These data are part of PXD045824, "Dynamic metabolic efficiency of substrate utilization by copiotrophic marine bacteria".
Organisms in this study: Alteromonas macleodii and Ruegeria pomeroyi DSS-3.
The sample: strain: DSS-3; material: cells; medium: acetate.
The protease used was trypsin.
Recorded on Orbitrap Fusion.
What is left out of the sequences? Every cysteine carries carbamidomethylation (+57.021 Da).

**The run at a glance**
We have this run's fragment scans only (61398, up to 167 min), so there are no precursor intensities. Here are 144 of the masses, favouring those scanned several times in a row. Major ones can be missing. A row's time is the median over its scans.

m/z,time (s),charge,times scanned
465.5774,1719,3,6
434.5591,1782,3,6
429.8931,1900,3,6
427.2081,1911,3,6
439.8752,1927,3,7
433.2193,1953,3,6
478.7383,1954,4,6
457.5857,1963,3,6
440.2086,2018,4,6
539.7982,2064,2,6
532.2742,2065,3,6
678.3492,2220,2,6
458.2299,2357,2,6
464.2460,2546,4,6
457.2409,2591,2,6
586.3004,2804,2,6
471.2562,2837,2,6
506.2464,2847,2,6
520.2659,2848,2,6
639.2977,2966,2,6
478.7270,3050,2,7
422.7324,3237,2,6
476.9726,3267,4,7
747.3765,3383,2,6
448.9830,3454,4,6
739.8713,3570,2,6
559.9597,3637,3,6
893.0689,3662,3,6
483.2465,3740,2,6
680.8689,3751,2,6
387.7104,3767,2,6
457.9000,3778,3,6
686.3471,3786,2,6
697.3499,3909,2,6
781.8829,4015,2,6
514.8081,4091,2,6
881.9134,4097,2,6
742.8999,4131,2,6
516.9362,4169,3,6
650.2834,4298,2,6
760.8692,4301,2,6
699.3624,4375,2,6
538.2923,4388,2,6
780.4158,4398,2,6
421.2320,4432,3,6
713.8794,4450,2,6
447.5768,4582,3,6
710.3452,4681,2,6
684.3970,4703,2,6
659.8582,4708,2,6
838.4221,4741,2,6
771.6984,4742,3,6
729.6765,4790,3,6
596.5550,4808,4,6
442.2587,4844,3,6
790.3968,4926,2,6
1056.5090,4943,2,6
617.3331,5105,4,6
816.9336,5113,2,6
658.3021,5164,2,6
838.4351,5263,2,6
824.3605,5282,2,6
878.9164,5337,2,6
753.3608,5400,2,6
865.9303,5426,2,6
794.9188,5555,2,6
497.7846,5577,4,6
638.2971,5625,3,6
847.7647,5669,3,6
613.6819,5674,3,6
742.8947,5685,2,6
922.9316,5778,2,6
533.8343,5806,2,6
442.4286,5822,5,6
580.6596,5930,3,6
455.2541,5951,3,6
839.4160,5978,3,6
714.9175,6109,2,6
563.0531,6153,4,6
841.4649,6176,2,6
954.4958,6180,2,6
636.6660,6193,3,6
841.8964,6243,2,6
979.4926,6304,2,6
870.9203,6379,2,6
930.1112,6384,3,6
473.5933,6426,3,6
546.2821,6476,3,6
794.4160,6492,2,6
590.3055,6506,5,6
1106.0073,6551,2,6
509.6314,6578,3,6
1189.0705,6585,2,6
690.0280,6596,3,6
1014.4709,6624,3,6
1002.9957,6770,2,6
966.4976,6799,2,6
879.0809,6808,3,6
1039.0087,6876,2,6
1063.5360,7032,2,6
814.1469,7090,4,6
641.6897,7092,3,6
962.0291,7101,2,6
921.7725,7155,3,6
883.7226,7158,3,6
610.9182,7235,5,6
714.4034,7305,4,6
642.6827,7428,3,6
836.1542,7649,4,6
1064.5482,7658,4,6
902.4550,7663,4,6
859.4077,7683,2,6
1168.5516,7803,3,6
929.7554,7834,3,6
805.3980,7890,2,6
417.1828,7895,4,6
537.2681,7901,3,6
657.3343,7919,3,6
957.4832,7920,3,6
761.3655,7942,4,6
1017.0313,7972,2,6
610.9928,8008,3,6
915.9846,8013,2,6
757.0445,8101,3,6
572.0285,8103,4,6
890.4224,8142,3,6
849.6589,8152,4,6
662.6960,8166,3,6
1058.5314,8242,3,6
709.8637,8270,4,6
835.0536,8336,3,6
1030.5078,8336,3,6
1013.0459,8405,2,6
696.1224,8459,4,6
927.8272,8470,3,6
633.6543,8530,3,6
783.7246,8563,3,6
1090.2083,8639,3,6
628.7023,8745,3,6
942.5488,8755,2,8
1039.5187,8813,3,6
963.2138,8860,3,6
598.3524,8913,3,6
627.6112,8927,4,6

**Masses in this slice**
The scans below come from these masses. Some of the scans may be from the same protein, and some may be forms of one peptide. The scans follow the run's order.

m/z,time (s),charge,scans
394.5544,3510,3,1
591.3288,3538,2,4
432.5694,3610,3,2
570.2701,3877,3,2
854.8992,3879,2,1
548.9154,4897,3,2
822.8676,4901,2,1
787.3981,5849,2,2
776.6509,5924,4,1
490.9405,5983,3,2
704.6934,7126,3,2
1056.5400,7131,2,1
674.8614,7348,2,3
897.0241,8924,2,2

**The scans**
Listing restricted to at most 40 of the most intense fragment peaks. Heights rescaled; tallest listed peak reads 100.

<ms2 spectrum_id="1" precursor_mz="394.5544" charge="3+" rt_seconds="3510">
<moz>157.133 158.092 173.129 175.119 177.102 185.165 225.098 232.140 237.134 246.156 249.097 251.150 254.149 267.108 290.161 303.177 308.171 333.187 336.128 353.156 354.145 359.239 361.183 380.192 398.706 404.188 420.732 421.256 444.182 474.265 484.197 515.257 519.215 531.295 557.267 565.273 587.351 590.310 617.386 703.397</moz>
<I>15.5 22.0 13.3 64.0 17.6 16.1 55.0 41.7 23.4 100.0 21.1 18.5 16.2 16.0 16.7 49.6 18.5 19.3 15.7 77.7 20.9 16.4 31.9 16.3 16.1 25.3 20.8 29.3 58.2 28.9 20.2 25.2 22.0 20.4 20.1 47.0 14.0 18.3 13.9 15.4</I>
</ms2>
Match: VLEHLGDVTAK
Reliability: highly likely, 90%
Explained peaks: y8++ = 420.732 | y6+ = 590.310 | a2+ = 185.165 | y7+ = 703.397
Apparently also in the isolation window: SHQMMGFDAR, 3+, precursor 393.84. Ions: y1+ = 175.119 | b2+ = 225.098 | y2+ = 246.156 | b3+ = 353.156 | y3+ = 361.183 | b4+ = 484.197 | y5+ = 565.273

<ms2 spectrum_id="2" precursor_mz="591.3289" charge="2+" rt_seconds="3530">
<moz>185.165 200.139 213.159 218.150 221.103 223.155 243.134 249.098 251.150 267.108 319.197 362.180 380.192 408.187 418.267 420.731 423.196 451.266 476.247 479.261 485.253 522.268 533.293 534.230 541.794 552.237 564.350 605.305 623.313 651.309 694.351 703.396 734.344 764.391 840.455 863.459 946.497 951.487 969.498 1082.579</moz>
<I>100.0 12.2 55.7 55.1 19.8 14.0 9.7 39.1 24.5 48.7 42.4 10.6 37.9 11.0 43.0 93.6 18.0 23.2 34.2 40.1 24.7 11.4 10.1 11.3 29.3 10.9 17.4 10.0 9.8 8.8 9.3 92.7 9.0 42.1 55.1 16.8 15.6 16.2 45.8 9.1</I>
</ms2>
Match: VLEHLGDVTAK
Reliability: almost certain, 99%
Explained peaks: a2+ = 185.165 | y8++ = 420.731 | y7+ = 703.396 | b2+ = 213.159 | y2+ = 218.150 | y8+ = 840.455 | EH internal = 267.108 | y9+ = 969.498 | y4+ = 418.267 | y3+ = 319.197 | b7+ = 764.391 | b4+ = 479.261 | EH-H2O internal = 249.098 | LEH internal = 380.192 | y9-H2O++ = 476.247 | y10++ = 541.794 | y9++ = 485.253 | HL internal = 251.150 | a4+ = 451.266 | HLGD internal = 423.196 | b8+ = 863.459 | y9-H2O+ = 951.487 | b9-H2O+ = 946.497 | HL-CO internal = 223.155 | y2-H2O+ = 200.139 | LEH-H2O internal = 362.180 | y5+ = 533.293 | LE internal = 243.134 | y10+ = 1082.579

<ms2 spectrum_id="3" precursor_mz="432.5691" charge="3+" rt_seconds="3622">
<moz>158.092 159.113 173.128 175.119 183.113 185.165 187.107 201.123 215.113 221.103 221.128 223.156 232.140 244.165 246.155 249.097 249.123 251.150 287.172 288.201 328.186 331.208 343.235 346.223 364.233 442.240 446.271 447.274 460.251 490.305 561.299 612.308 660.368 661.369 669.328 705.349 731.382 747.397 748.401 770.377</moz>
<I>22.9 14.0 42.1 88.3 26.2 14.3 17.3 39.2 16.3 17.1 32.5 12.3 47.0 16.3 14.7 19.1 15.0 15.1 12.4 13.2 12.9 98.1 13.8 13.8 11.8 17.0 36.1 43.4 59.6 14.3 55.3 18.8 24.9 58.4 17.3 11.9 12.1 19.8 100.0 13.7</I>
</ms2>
Match: KLTFTGSTEVGR
Reliability: almost certain, 99%
Explained peaks: y3+ = 331.208 | y1+ = 175.119 | y4+ = 460.251 | y5+ = 561.299 | y2+ = 232.140 | y1-NH3+ = 158.092 | y4-H2O+ = 442.240 | y2-NH3+ = 215.113 | b4+ = 490.305 | b3+ = 343.235 | b5-H2O++ = 287.172 | y7+ = 705.349

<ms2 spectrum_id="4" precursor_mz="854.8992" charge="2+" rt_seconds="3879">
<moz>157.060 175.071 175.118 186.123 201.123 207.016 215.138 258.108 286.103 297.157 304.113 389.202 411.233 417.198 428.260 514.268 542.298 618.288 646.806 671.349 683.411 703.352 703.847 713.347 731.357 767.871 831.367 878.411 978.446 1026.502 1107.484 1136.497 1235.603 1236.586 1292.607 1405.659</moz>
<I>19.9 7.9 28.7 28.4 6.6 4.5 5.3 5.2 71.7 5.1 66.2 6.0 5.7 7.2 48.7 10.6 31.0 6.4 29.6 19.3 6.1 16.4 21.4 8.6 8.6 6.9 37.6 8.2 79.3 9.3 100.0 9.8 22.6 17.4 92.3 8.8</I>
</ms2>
Match: SSEIGKEFCENPGVR
Reliability: almost certain, 99%
Explained peaks: y9+ = 1107.484 | y11+ = 1292.607 | y8+ = 978.446 | b3-H2O+ = 286.103 | b3+ = 304.113 | y4+ = 428.260 | y7+ = 831.367 | y5+ = 542.298 | y11++ = 646.806 | y1+ = 175.118 | GK internal = 186.123 | y10+ = 1235.603 | y12++ isotope = 703.847 | b2-H2O+ = 157.060 | y6+ = 671.349 | y12++ = 703.352 | b7-H2O+ = 713.347 | b7+ = 731.357 | b8+ = 878.411 | b2+ = 175.071 | b4+ = 417.198 | y13++ = 767.871 | y10++ = 618.288 | a4+ = 389.202 | y4-NH3+ = 411.233

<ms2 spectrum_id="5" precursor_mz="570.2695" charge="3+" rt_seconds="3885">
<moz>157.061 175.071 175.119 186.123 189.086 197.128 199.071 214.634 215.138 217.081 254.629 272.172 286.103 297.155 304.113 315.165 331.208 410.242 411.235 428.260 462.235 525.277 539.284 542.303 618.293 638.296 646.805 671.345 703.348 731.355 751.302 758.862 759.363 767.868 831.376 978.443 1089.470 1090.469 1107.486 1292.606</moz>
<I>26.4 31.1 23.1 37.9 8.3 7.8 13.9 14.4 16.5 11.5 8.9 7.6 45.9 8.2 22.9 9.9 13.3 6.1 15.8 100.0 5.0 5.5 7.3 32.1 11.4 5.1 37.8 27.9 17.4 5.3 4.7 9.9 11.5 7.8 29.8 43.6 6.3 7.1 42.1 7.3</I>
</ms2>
The same neutral mass as scan 4, in a different charge state and at about the same time. Recurring here: scan 4's y7+, y8+, y9+, y10++, y11+, y11++, y12++ and y13++.
Match: SSEIGKEFCENPGVR
Reliability: almost certain, 99%
Explained peaks: y4+ = 428.260 | b3-H2O+ = 286.103 | y8+ = 978.443 | y9+ = 1107.486 | GK internal = 186.123 | y11++ = 646.805 | y5+ = 542.303 | b2+ = 175.071 | y7+ = 831.376 | y6+ = 671.345 | b2-H2O+ = 157.061 | y1+ = 175.119 | b3+ = 304.113 | y12++ = 703.348 | y4-NH3+ = 411.235 | y4++ = 214.634 | SE-H2O internal = 199.071 | y3+ = 331.208 | y13-H2O++ isotope = 759.363 | SE internal = 217.081 | y10++ = 618.293 | y13-H2O++ = 758.862 | GKE internal = 315.165 | SE-CO internal = 189.086 | GKE-H2O internal = 297.155 | y13++ = 767.868 | y11+ = 1292.606 | y9-NH3+ = 1090.469 | y9-H2O+ = 1089.470 | y5-NH3+ = 525.277 | b7+ = 731.355 | y11-NH3++ = 638.296 | GKEF internal = 462.235

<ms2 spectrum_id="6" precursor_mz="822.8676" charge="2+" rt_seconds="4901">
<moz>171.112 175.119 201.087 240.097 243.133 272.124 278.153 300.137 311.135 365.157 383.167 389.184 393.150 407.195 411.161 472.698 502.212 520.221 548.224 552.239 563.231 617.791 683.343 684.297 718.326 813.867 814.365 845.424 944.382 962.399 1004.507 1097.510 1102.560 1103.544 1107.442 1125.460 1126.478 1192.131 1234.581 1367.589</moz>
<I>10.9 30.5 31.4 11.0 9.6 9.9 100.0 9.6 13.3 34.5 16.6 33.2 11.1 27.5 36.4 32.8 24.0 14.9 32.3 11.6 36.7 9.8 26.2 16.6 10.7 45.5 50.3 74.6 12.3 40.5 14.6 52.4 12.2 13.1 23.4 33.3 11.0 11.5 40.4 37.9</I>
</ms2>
Match: EGSHHGIEDYLEMK
Reliability: almost certain, 99%
Explained peaks: y2+ = 278.153 | y9+ = 1097.510 | p-H2O++ isotope = 814.365 | p-H2O++ = 813.867 | b9+ = 962.399 | y10+ = 1234.581 | b12+ = 1367.589 | b10++ = 563.231 | b4+ = 411.161 | b10+ = 1125.460 | y3-H2O+ = 389.184 | b9-H2O++ = 472.698 | b5+ = 548.224 | y3+ = 407.195 | y5+ = 683.343 | b10-H2O+ = 1107.442 | b12++ = 684.297 | a4+ = 383.167 | b9-H2O+ = 944.382 | b4-H2O+ = 393.150 | GI internal = 171.112 | b7+ = 718.326 | y10++ = 617.791 | IE internal = 243.133

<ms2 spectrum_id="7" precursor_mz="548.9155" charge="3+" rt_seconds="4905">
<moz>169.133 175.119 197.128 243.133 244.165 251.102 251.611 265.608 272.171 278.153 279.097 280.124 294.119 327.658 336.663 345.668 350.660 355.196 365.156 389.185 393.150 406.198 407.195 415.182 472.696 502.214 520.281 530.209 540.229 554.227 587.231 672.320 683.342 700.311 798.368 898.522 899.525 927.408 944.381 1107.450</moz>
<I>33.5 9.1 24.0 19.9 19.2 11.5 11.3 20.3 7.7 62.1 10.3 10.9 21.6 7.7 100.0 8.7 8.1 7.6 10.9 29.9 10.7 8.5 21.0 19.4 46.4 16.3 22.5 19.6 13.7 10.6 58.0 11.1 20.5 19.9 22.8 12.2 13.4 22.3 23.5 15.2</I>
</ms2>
Same neutral mass as scan 6, in a different charge state and at about the same time. Recurring here: that scan's y2+, y3+ and y5+.
Match: EGSHHGIEDYLEMK
Reliability: highly likely, 90%
Explained peaks: y2+ = 278.153 | b6-H2O+ = 587.231 | b9-H2O++ = 472.696 | y3-H2O+ = 389.185 | b9-H2O+ = 944.381 | y6+ = 798.368 | y4+ = 520.281 | y7+ = 927.408 | b6-H2O++ = 294.119 | y3+ = 407.195 | y5+ = 683.342 | b5-H2O++ = 265.608 | b7-H2O+ = 700.311 | IE internal = 243.133 | b5-H2O+ = 530.209 | b8-H2O++ = 415.182 | b10-H2O+ = 1107.450 | DY-CO internal = 251.102 | b4-H2O+ = 393.150 | b10-H2O++ = 554.227 | DY internal = 279.097 | YLE internal = 406.198 | b7-H2O++ = 350.660

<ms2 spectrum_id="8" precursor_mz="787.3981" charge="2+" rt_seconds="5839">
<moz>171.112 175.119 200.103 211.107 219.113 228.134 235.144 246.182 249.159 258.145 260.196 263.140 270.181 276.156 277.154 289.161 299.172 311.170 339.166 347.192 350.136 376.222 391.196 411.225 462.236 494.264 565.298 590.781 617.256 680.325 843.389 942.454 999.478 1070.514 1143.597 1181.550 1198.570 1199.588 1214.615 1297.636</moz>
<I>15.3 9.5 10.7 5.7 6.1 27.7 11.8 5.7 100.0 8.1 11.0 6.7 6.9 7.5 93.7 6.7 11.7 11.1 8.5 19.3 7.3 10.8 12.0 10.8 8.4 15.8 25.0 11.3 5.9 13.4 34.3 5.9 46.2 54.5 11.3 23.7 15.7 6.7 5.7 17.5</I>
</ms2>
Match: IYVQAGVYDAFAEK
Reliability: almost certain, 99%
Explained peaks: a2+ = 249.159 | b2+ = 277.154 | y10+ = 1070.514 | y9+ = 999.478 | y7+ = 843.389 | VQ internal = 228.134 | y5+ = 565.298 | y11-NH3+ = 1181.550 | y3+ = 347.192 | y12+ = 1297.636 | y4+ = 494.264 | y11+ = 1198.570 | y6+ = 680.325 | YVQ internal = 391.196 | YV-CO internal = 235.144 | VQA internal = 299.172 | y11-H2O++ = 590.781 | b3+ = 376.222 | QA internal = 200.103 | YVQA internal = 462.236 | y2-H2O+ = 258.145 | y2+ = 276.156 | YDA internal = 350.136 | YV internal = 263.140 | AF internal = 219.113 | y8+ = 942.454

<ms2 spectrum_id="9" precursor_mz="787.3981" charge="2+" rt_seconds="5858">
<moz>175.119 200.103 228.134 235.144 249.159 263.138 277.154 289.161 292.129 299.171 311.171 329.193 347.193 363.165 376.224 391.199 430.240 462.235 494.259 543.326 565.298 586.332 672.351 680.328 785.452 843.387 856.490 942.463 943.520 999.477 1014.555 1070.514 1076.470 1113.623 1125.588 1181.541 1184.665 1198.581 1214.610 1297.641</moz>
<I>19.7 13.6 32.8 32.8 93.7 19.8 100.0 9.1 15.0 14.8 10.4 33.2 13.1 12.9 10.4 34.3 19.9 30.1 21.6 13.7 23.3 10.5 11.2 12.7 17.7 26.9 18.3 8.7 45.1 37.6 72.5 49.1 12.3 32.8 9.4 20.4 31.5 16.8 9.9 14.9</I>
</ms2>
The same precursor as scan 8 and at about the same time. The peaks in common include that scan's y5+, y6+, y7+, y8+, y9+, y10+, y11+ and y12+.
Match: IYVQAGVYDAFAEK
Reliability: almost certain, 99%
Explained peaks: b2+ = 277.154 | a2+ = 249.159 | y10+ = 1070.514 | y9+ = 999.477 | VQ internal = 228.134 | y7+ = 843.387 | y5+ = 565.298 | y4+ = 494.259 | y11-NH3+ = 1181.541 | y11+ = 1198.581 | y12+ = 1297.641 | VQA internal = 299.171 | QA internal = 200.103 | y3+ = 347.193 | y6+ = 680.328 | b3+ = 376.224 | y8+ = 942.463
Apparently also in the isolation window: VYQAVASALELTPGR, 2+, precursor 787.93. Ions: y1+ = 175.119 | b2+ = 263.138 | y3+ = 329.193 | b3+ = 391.199 | y4+ = 430.240 | b4+ = 462.235 | y5+ = 543.326 | y7+ = 785.452 | y8+ = 856.490 | y9+ = 943.520 | y10+ = 1014.555 | y11+ = 1113.623 | y12+ = 1184.665

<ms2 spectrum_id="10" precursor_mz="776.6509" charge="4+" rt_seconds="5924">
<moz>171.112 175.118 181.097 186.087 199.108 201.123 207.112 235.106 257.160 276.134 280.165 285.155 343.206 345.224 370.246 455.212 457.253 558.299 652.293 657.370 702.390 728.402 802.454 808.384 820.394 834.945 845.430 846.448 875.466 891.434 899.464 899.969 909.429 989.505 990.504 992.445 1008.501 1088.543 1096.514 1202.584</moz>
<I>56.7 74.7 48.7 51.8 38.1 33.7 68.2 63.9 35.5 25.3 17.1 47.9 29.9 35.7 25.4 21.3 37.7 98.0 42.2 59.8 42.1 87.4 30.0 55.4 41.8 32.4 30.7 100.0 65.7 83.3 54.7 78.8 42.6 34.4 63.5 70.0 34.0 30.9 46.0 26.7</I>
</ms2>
Match: GGAVLTGGKPHALGGTFFEPTVVTGVTQEM[Oxidation]K as its M+1 isotope
Reliability: highly likely, 90%
Explained peaks: b19++ isotope = 899.969 | y7+ = 808.384 | b19++ = 899.464 | b3+ = 186.087 | b4+ = 285.155 | y8+ = 909.429 | y5+ = 652.293 | a4+ = 257.160 | b21-H2O++ = 989.505 | y9+ = 1008.501 | b18++ = 834.945 | y8-CH4SO+ = 845.430

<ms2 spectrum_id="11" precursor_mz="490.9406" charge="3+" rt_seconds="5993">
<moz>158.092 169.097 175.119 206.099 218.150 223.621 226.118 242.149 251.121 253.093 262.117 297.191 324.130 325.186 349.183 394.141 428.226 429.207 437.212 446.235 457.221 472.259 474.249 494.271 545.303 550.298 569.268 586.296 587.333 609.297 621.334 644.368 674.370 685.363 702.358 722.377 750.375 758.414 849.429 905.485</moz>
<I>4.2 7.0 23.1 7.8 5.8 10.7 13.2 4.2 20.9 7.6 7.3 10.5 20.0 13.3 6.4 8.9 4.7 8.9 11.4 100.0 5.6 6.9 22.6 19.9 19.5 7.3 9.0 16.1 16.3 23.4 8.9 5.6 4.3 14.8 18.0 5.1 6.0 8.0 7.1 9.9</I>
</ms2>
Match: AGIPAGVFNVVPSSR
Reliability: almost certain, 99%
Explained peaks: y4+ = 446.235 | y1+ = 175.119 | y9-NH3++ = 494.271 | y5+ = 545.303 | PAGVFN internal = 586.296 | PAGV internal = 325.186 | PAG internal = 226.118 | y4++ = 223.621 | y8+ = 905.485 | y4-NH3+ = 429.207 | y7+ = 758.414 | FN internal = 262.117 | PA internal = 169.097 | y3+ = 349.183 | y6+ = 644.368 | y4-H2O+ = 428.226 | b3+ = 242.149 | y1-NH3+ = 158.092
Apparently also in the isolation window: DHAIIAEIDGYVR, 3+, precursor 491.26. Ions: b2+ = 253.093 | b3+ = 324.130 | b4+ = 437.212 | b5+ = 550.298 | y5+ = 609.297 | b6+ = 621.334 | y6+ = 722.377 | b7+ = 750.375

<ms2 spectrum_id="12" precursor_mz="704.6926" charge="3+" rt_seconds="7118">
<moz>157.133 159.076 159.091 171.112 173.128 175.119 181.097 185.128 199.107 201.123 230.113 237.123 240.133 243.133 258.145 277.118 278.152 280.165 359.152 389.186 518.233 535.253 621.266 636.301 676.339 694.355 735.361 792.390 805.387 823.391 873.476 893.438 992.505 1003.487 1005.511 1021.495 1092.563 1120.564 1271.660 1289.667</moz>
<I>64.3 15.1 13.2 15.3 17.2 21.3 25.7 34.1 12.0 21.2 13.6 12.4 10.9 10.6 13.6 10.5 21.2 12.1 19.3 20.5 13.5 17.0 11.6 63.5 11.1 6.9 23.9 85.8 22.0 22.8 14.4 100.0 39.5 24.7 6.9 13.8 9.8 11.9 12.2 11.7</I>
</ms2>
Match: ALGGTFFEPTVVTGVTQEMK
Reliability: almost certain, 99%
Explained peaks: y8+ = 893.438 | y7+ = 792.390 | a2+ = 157.133 | y5+ = 636.301 | y9+ = 992.505 | b2+ = 185.128 | PT-H2O internal = 181.097 | b10-H2O+ = 1003.487 | y6+ = 735.361 | b8+ = 823.391 | b8-H2O+ = 805.387 | TV internal = 201.123 | y2+ = 278.152 | y3-H2O+ = 389.186 | TQE internal = 359.152 | TV-CO internal = 173.128 | y4+ = 535.253 | LG internal = 171.112 | GT internal = 159.076 | b10+ = 1021.495 | VTG internal = 258.145 | TQ internal = 230.113 | y12-H2O+ = 1271.660 | PT internal = 199.107 | b11+ = 1120.564 | y12+ = 1289.667 | b7-H2O+ = 676.339 | VTG-H2O internal = 240.133 | FE internal = 277.118 | a11+ = 1092.563 | b7+ = 694.355

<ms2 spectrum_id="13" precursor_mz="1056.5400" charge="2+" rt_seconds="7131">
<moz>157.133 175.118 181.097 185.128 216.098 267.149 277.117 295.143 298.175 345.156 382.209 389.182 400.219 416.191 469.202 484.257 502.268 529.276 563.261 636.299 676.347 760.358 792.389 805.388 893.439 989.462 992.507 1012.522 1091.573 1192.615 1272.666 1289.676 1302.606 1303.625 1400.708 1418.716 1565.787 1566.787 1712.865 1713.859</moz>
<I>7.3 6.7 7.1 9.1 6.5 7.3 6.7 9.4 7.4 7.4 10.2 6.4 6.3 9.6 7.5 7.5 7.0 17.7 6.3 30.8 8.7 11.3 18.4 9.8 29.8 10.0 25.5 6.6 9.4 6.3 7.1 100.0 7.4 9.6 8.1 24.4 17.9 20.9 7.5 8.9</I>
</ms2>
The same neutral mass as scan 12, at another charge and at about the same time. Recurring here: that scan's b2+, y5+, y7+, y8+, y9+ and y12+.
Match: ALGGTFFEPTVVTGVTQEMK
Reliability: almost certain, 99%
Explained peaks: y12+ = 1289.676 | y5+ = 636.299 | y8+ = 893.439 | y9+ = 992.507 | y13+ = 1418.716 | y14+ isotope = 1566.787 | y7+ = 792.389 | y14+ = 1565.787 | b6-H2O+ = 529.276 | b5-H2O+ = 382.209 | b8-H2O+ = 805.388 | y10+ = 1091.573 | FF internal = 295.143 | b2+ = 185.128 | y15+ isotope = 1713.859 | b7-H2O+ = 676.347 | y13-H2O+ = 1400.708 | y15+ = 1712.865 | PTV internal = 298.175 | FF-CO internal = 267.149 | a2+ = 157.133 | FE internal = 277.117 | GGT internal = 216.098 | y3-H2O+ = 389.182 | b5+ = 400.219 | y11+ = 1192.615

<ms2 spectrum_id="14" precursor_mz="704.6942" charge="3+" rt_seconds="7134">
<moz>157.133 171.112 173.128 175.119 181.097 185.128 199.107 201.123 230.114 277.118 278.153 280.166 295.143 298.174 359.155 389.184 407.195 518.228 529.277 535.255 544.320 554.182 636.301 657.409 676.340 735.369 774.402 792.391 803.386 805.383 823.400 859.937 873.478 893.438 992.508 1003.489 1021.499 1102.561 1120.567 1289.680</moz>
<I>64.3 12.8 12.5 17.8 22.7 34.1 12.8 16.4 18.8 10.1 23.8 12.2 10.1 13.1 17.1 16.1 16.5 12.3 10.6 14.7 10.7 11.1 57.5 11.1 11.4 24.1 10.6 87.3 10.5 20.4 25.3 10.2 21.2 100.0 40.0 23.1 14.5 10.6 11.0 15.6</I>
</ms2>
Same neutral mass as scan 13, in a different charge state and at about the same time. Recurring here: scan 13's b2+, y5+, y7+, y8+, y9+ and y12+.
Match: ALGGTFFEPTVVTGVTQEMK
Reliability: almost certain, 99%
Explained peaks: y8+ = 893.438 | y7+ = 792.391 | a2+ = 157.133 | y5+ = 636.301 | y9+ = 992.508 | b2+ = 185.128 | b8+ = 823.400 | y6+ = 735.369 | y2+ = 278.153 | b10-H2O+ = 1003.489 | PT-H2O internal = 181.097 | b8-H2O+ = 805.383 | TQ internal = 230.114 | TQE internal = 359.155 | y3+ = 407.195 | TV internal = 201.123 | y3-H2O+ = 389.184 | y12+ = 1289.680 | y4+ = 535.255 | b10+ = 1021.499 | PTV internal = 298.174 | LG internal = 171.112 | PT internal = 199.107 | TV-CO internal = 173.128 | y4-NH3+ = 518.228 | PTV-H2O internal = 280.166 | b7-H2O+ = 676.340 | b11+ = 1120.567 | b11-H2O+ = 1102.561 | b6-H2O+ = 529.277 | FF internal = 295.143 | FE internal = 277.118

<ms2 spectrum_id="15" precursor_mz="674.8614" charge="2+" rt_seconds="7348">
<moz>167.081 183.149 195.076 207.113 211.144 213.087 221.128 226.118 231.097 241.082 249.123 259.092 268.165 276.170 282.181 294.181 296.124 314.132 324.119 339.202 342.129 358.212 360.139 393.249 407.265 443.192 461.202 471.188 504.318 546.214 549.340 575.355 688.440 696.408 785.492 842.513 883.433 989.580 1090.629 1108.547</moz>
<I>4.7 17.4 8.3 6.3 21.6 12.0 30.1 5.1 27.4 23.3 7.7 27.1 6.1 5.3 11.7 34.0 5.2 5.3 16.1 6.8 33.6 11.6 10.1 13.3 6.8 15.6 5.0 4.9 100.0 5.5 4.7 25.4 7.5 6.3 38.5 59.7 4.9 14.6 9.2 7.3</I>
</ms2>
Match: EETFGPLAPLFK
Reliability: almost certain, 99%
Explained peaks: y4+ = 504.318 | y8+ = 842.513 | y7+ = 785.492 | y2+ = 294.181 | b3-H2O+ = 342.129 | TF-CO internal = 221.128 | a2+ = 231.097 | b2+ = 259.092 | y5+ = 575.355 | b2-H2O+ = 241.082 | PL internal = 211.144 | PL-CO internal = 183.149 | y9+ = 989.580 | y7++ = 393.249 | PLA internal = 282.181 | PLF internal = 358.212 | b3+ = 360.139 | y10+ = 1090.629 | TF internal = 249.123 | y6+ = 688.440 | GPLA internal = 339.202 | y3+ = 407.265 | GPL internal = 268.165 | b5-H2O+ = 546.214 | y2-H2O+ = 276.170

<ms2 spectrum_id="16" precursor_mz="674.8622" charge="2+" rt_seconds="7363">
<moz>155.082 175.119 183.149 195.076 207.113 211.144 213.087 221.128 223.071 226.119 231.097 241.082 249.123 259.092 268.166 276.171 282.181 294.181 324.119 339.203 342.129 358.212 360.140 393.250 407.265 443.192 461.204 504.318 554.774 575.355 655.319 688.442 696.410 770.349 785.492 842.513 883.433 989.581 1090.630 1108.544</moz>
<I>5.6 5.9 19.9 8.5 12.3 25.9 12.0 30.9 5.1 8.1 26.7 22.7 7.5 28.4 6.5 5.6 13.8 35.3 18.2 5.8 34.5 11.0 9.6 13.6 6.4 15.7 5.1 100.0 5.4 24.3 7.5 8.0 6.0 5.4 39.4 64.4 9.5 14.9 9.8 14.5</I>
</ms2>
Same precursor as scan 15 and at about the same time. Recurring here: scan 15's y4+, y5+, y6+, y7+, y7++, y8+, y9+ and y10+.
Match: EETFGPLAPLFK
Reliability: almost certain, 99%
Explained peaks: y4+ = 504.318 | y8+ = 842.513 | y7+ = 785.492 | y2+ = 294.181 | b3-H2O+ = 342.129 | TF-CO internal = 221.128 | b2+ = 259.092 | a2+ = 231.097 | PL internal = 211.144 | y5+ = 575.355 | b2-H2O+ = 241.082 | PL-CO internal = 183.149 | y9+ = 989.581 | PLA internal = 282.181 | y7++ = 393.250 | PLF internal = 358.212 | y10+ = 1090.630 | b3+ = 360.140 | y6+ = 688.442 | TF internal = 249.123 | GPL internal = 268.166 | y3+ = 407.265 | GPLA internal = 339.203 | y2-H2O+ = 276.171 | GP internal = 155.082

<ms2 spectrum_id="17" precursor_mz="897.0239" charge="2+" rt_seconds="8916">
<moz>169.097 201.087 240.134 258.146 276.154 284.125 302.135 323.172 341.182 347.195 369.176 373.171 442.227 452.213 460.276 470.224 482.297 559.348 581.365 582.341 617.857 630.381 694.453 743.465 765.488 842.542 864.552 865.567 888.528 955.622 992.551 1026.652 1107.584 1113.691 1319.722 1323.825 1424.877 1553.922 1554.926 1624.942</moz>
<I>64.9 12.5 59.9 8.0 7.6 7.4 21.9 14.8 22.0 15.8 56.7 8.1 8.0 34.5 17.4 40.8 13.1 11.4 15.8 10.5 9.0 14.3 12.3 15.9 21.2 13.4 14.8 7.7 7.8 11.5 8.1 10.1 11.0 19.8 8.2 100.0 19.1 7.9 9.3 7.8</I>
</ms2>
Match: PAAETPLSALVLAVLAEK
Reliability: almost certain, 99%
Explained peaks: y13+ = 1323.825 | b2+ = 169.097 | b3+ = 240.134 | b4+ = 369.176 | b5+ = 470.224 | b5-H2O+ = 452.213 | a4+ = 341.182 | AET internal = 302.135 | y11+ = 1113.691 | y14+ = 1424.877 | y4+ = 460.276 | y7+ = 743.465 | y3+ = 347.195 | PLSALV internal = 581.365 | y6+ = 630.381 | y8+ = 842.542 | PLSAL internal = 482.297 | AE internal = 201.087 | y9+ = 955.622 | y5+ = 559.348 | y10+ = 1026.652 | y15+ isotope = 1554.926 | AAET internal = 373.171 | y2-H2O+ = 258.146 | a5+ = 442.227 | y15+ = 1553.922 | p-NH3++ = 888.528 | y16+ = 1624.942 | y2+ = 276.154 | AET-H2O internal = 284.125

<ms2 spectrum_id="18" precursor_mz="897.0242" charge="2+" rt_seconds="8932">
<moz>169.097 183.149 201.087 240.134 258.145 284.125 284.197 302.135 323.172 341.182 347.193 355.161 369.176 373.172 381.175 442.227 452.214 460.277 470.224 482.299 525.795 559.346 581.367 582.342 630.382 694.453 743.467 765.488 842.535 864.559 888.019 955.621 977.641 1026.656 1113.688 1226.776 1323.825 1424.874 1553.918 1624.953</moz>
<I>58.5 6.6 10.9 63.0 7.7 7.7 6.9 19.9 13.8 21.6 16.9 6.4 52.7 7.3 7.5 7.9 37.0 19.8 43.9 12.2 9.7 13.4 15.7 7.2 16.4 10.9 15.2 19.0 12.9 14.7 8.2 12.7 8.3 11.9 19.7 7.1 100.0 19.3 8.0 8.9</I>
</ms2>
Same precursor as scan 17 and at about the same time. Shared peaks include that scan's y8+, y9+, y10+, y11+, y13+, y14+, y15+ and y16+.
Match: PAAETPLSALVLAVLAEK
Reliability: almost certain, 99%
Explained peaks: y13+ = 1323.825 | b3+ = 240.134 | b2+ = 169.097 | b4+ = 369.176 | b5+ = 470.224 | b5-H2O+ = 452.214 | a4+ = 341.182 | AET internal = 302.135 | y4+ = 460.277 | y11+ = 1113.688 | y14+ = 1424.874 | y3+ = 347.193 | y6+ = 630.382 | PLSALV internal = 581.367 | y7+ = 743.467 | y5+ = 559.346 | y8+ = 842.535 | y9+ = 955.621 | PLSAL internal = 482.299 | y10+ = 1026.656 | AE internal = 201.087 | y16+ = 1624.953 | p-H2O++ = 888.019 | y15+ = 1553.918 | a5+ = 442.227 | y2-H2O+ = 258.145 | AET-H2O internal = 284.125 | AAET internal = 373.172 | y12+ = 1226.776 | ALV internal = 284.197

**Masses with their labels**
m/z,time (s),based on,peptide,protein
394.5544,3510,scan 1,VLEHLGDVTAK,gabD-2
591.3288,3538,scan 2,VLEHLGDVTAK,gabD-2
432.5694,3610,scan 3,KLTFTGSTEVGR,gabD-2
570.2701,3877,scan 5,SSEIGKEFCENPGVR,gabD-2
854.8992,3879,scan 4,SSEIGKEFCENPGVR,gabD-2
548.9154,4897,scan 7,EGSHHGIEDYLEMK,gabD-2
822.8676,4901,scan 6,EGSHHGIEDYLEMK,gabD-2
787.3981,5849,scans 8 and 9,IYVQAGVYDAFAEK,gabD-2
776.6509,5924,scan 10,GGAVLTGGKPHALGGTFFEPTVVTGVTQEM[Oxidation]K as its M+1 isotope,gabD-2
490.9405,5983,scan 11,AGIPAGVFNVVPSSR,gabD-2
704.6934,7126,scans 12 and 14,ALGGTFFEPTVVTGVTQEMK,gabD-2
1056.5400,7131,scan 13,ALGGTFFEPTVVTGVTQEMK,gabD-2
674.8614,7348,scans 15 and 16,EETFGPLAPLFK,gabD-2
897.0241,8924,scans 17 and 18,PAAETPLSALVLAVLAEK,gabD-2

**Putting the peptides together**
- Scans 1, 2, 3, 4, 5, 6, 7, 8, 9, 10, 11, 12, 13, 14, 15, 16, 17 and 18: 10 peptides of Succinate-semialdehyde dehydrogenase (gabD-2, Q5LN84). These scans cover residues 201-260, 316-329, 361-402, 406-417 and 484-497 of its 503 residues.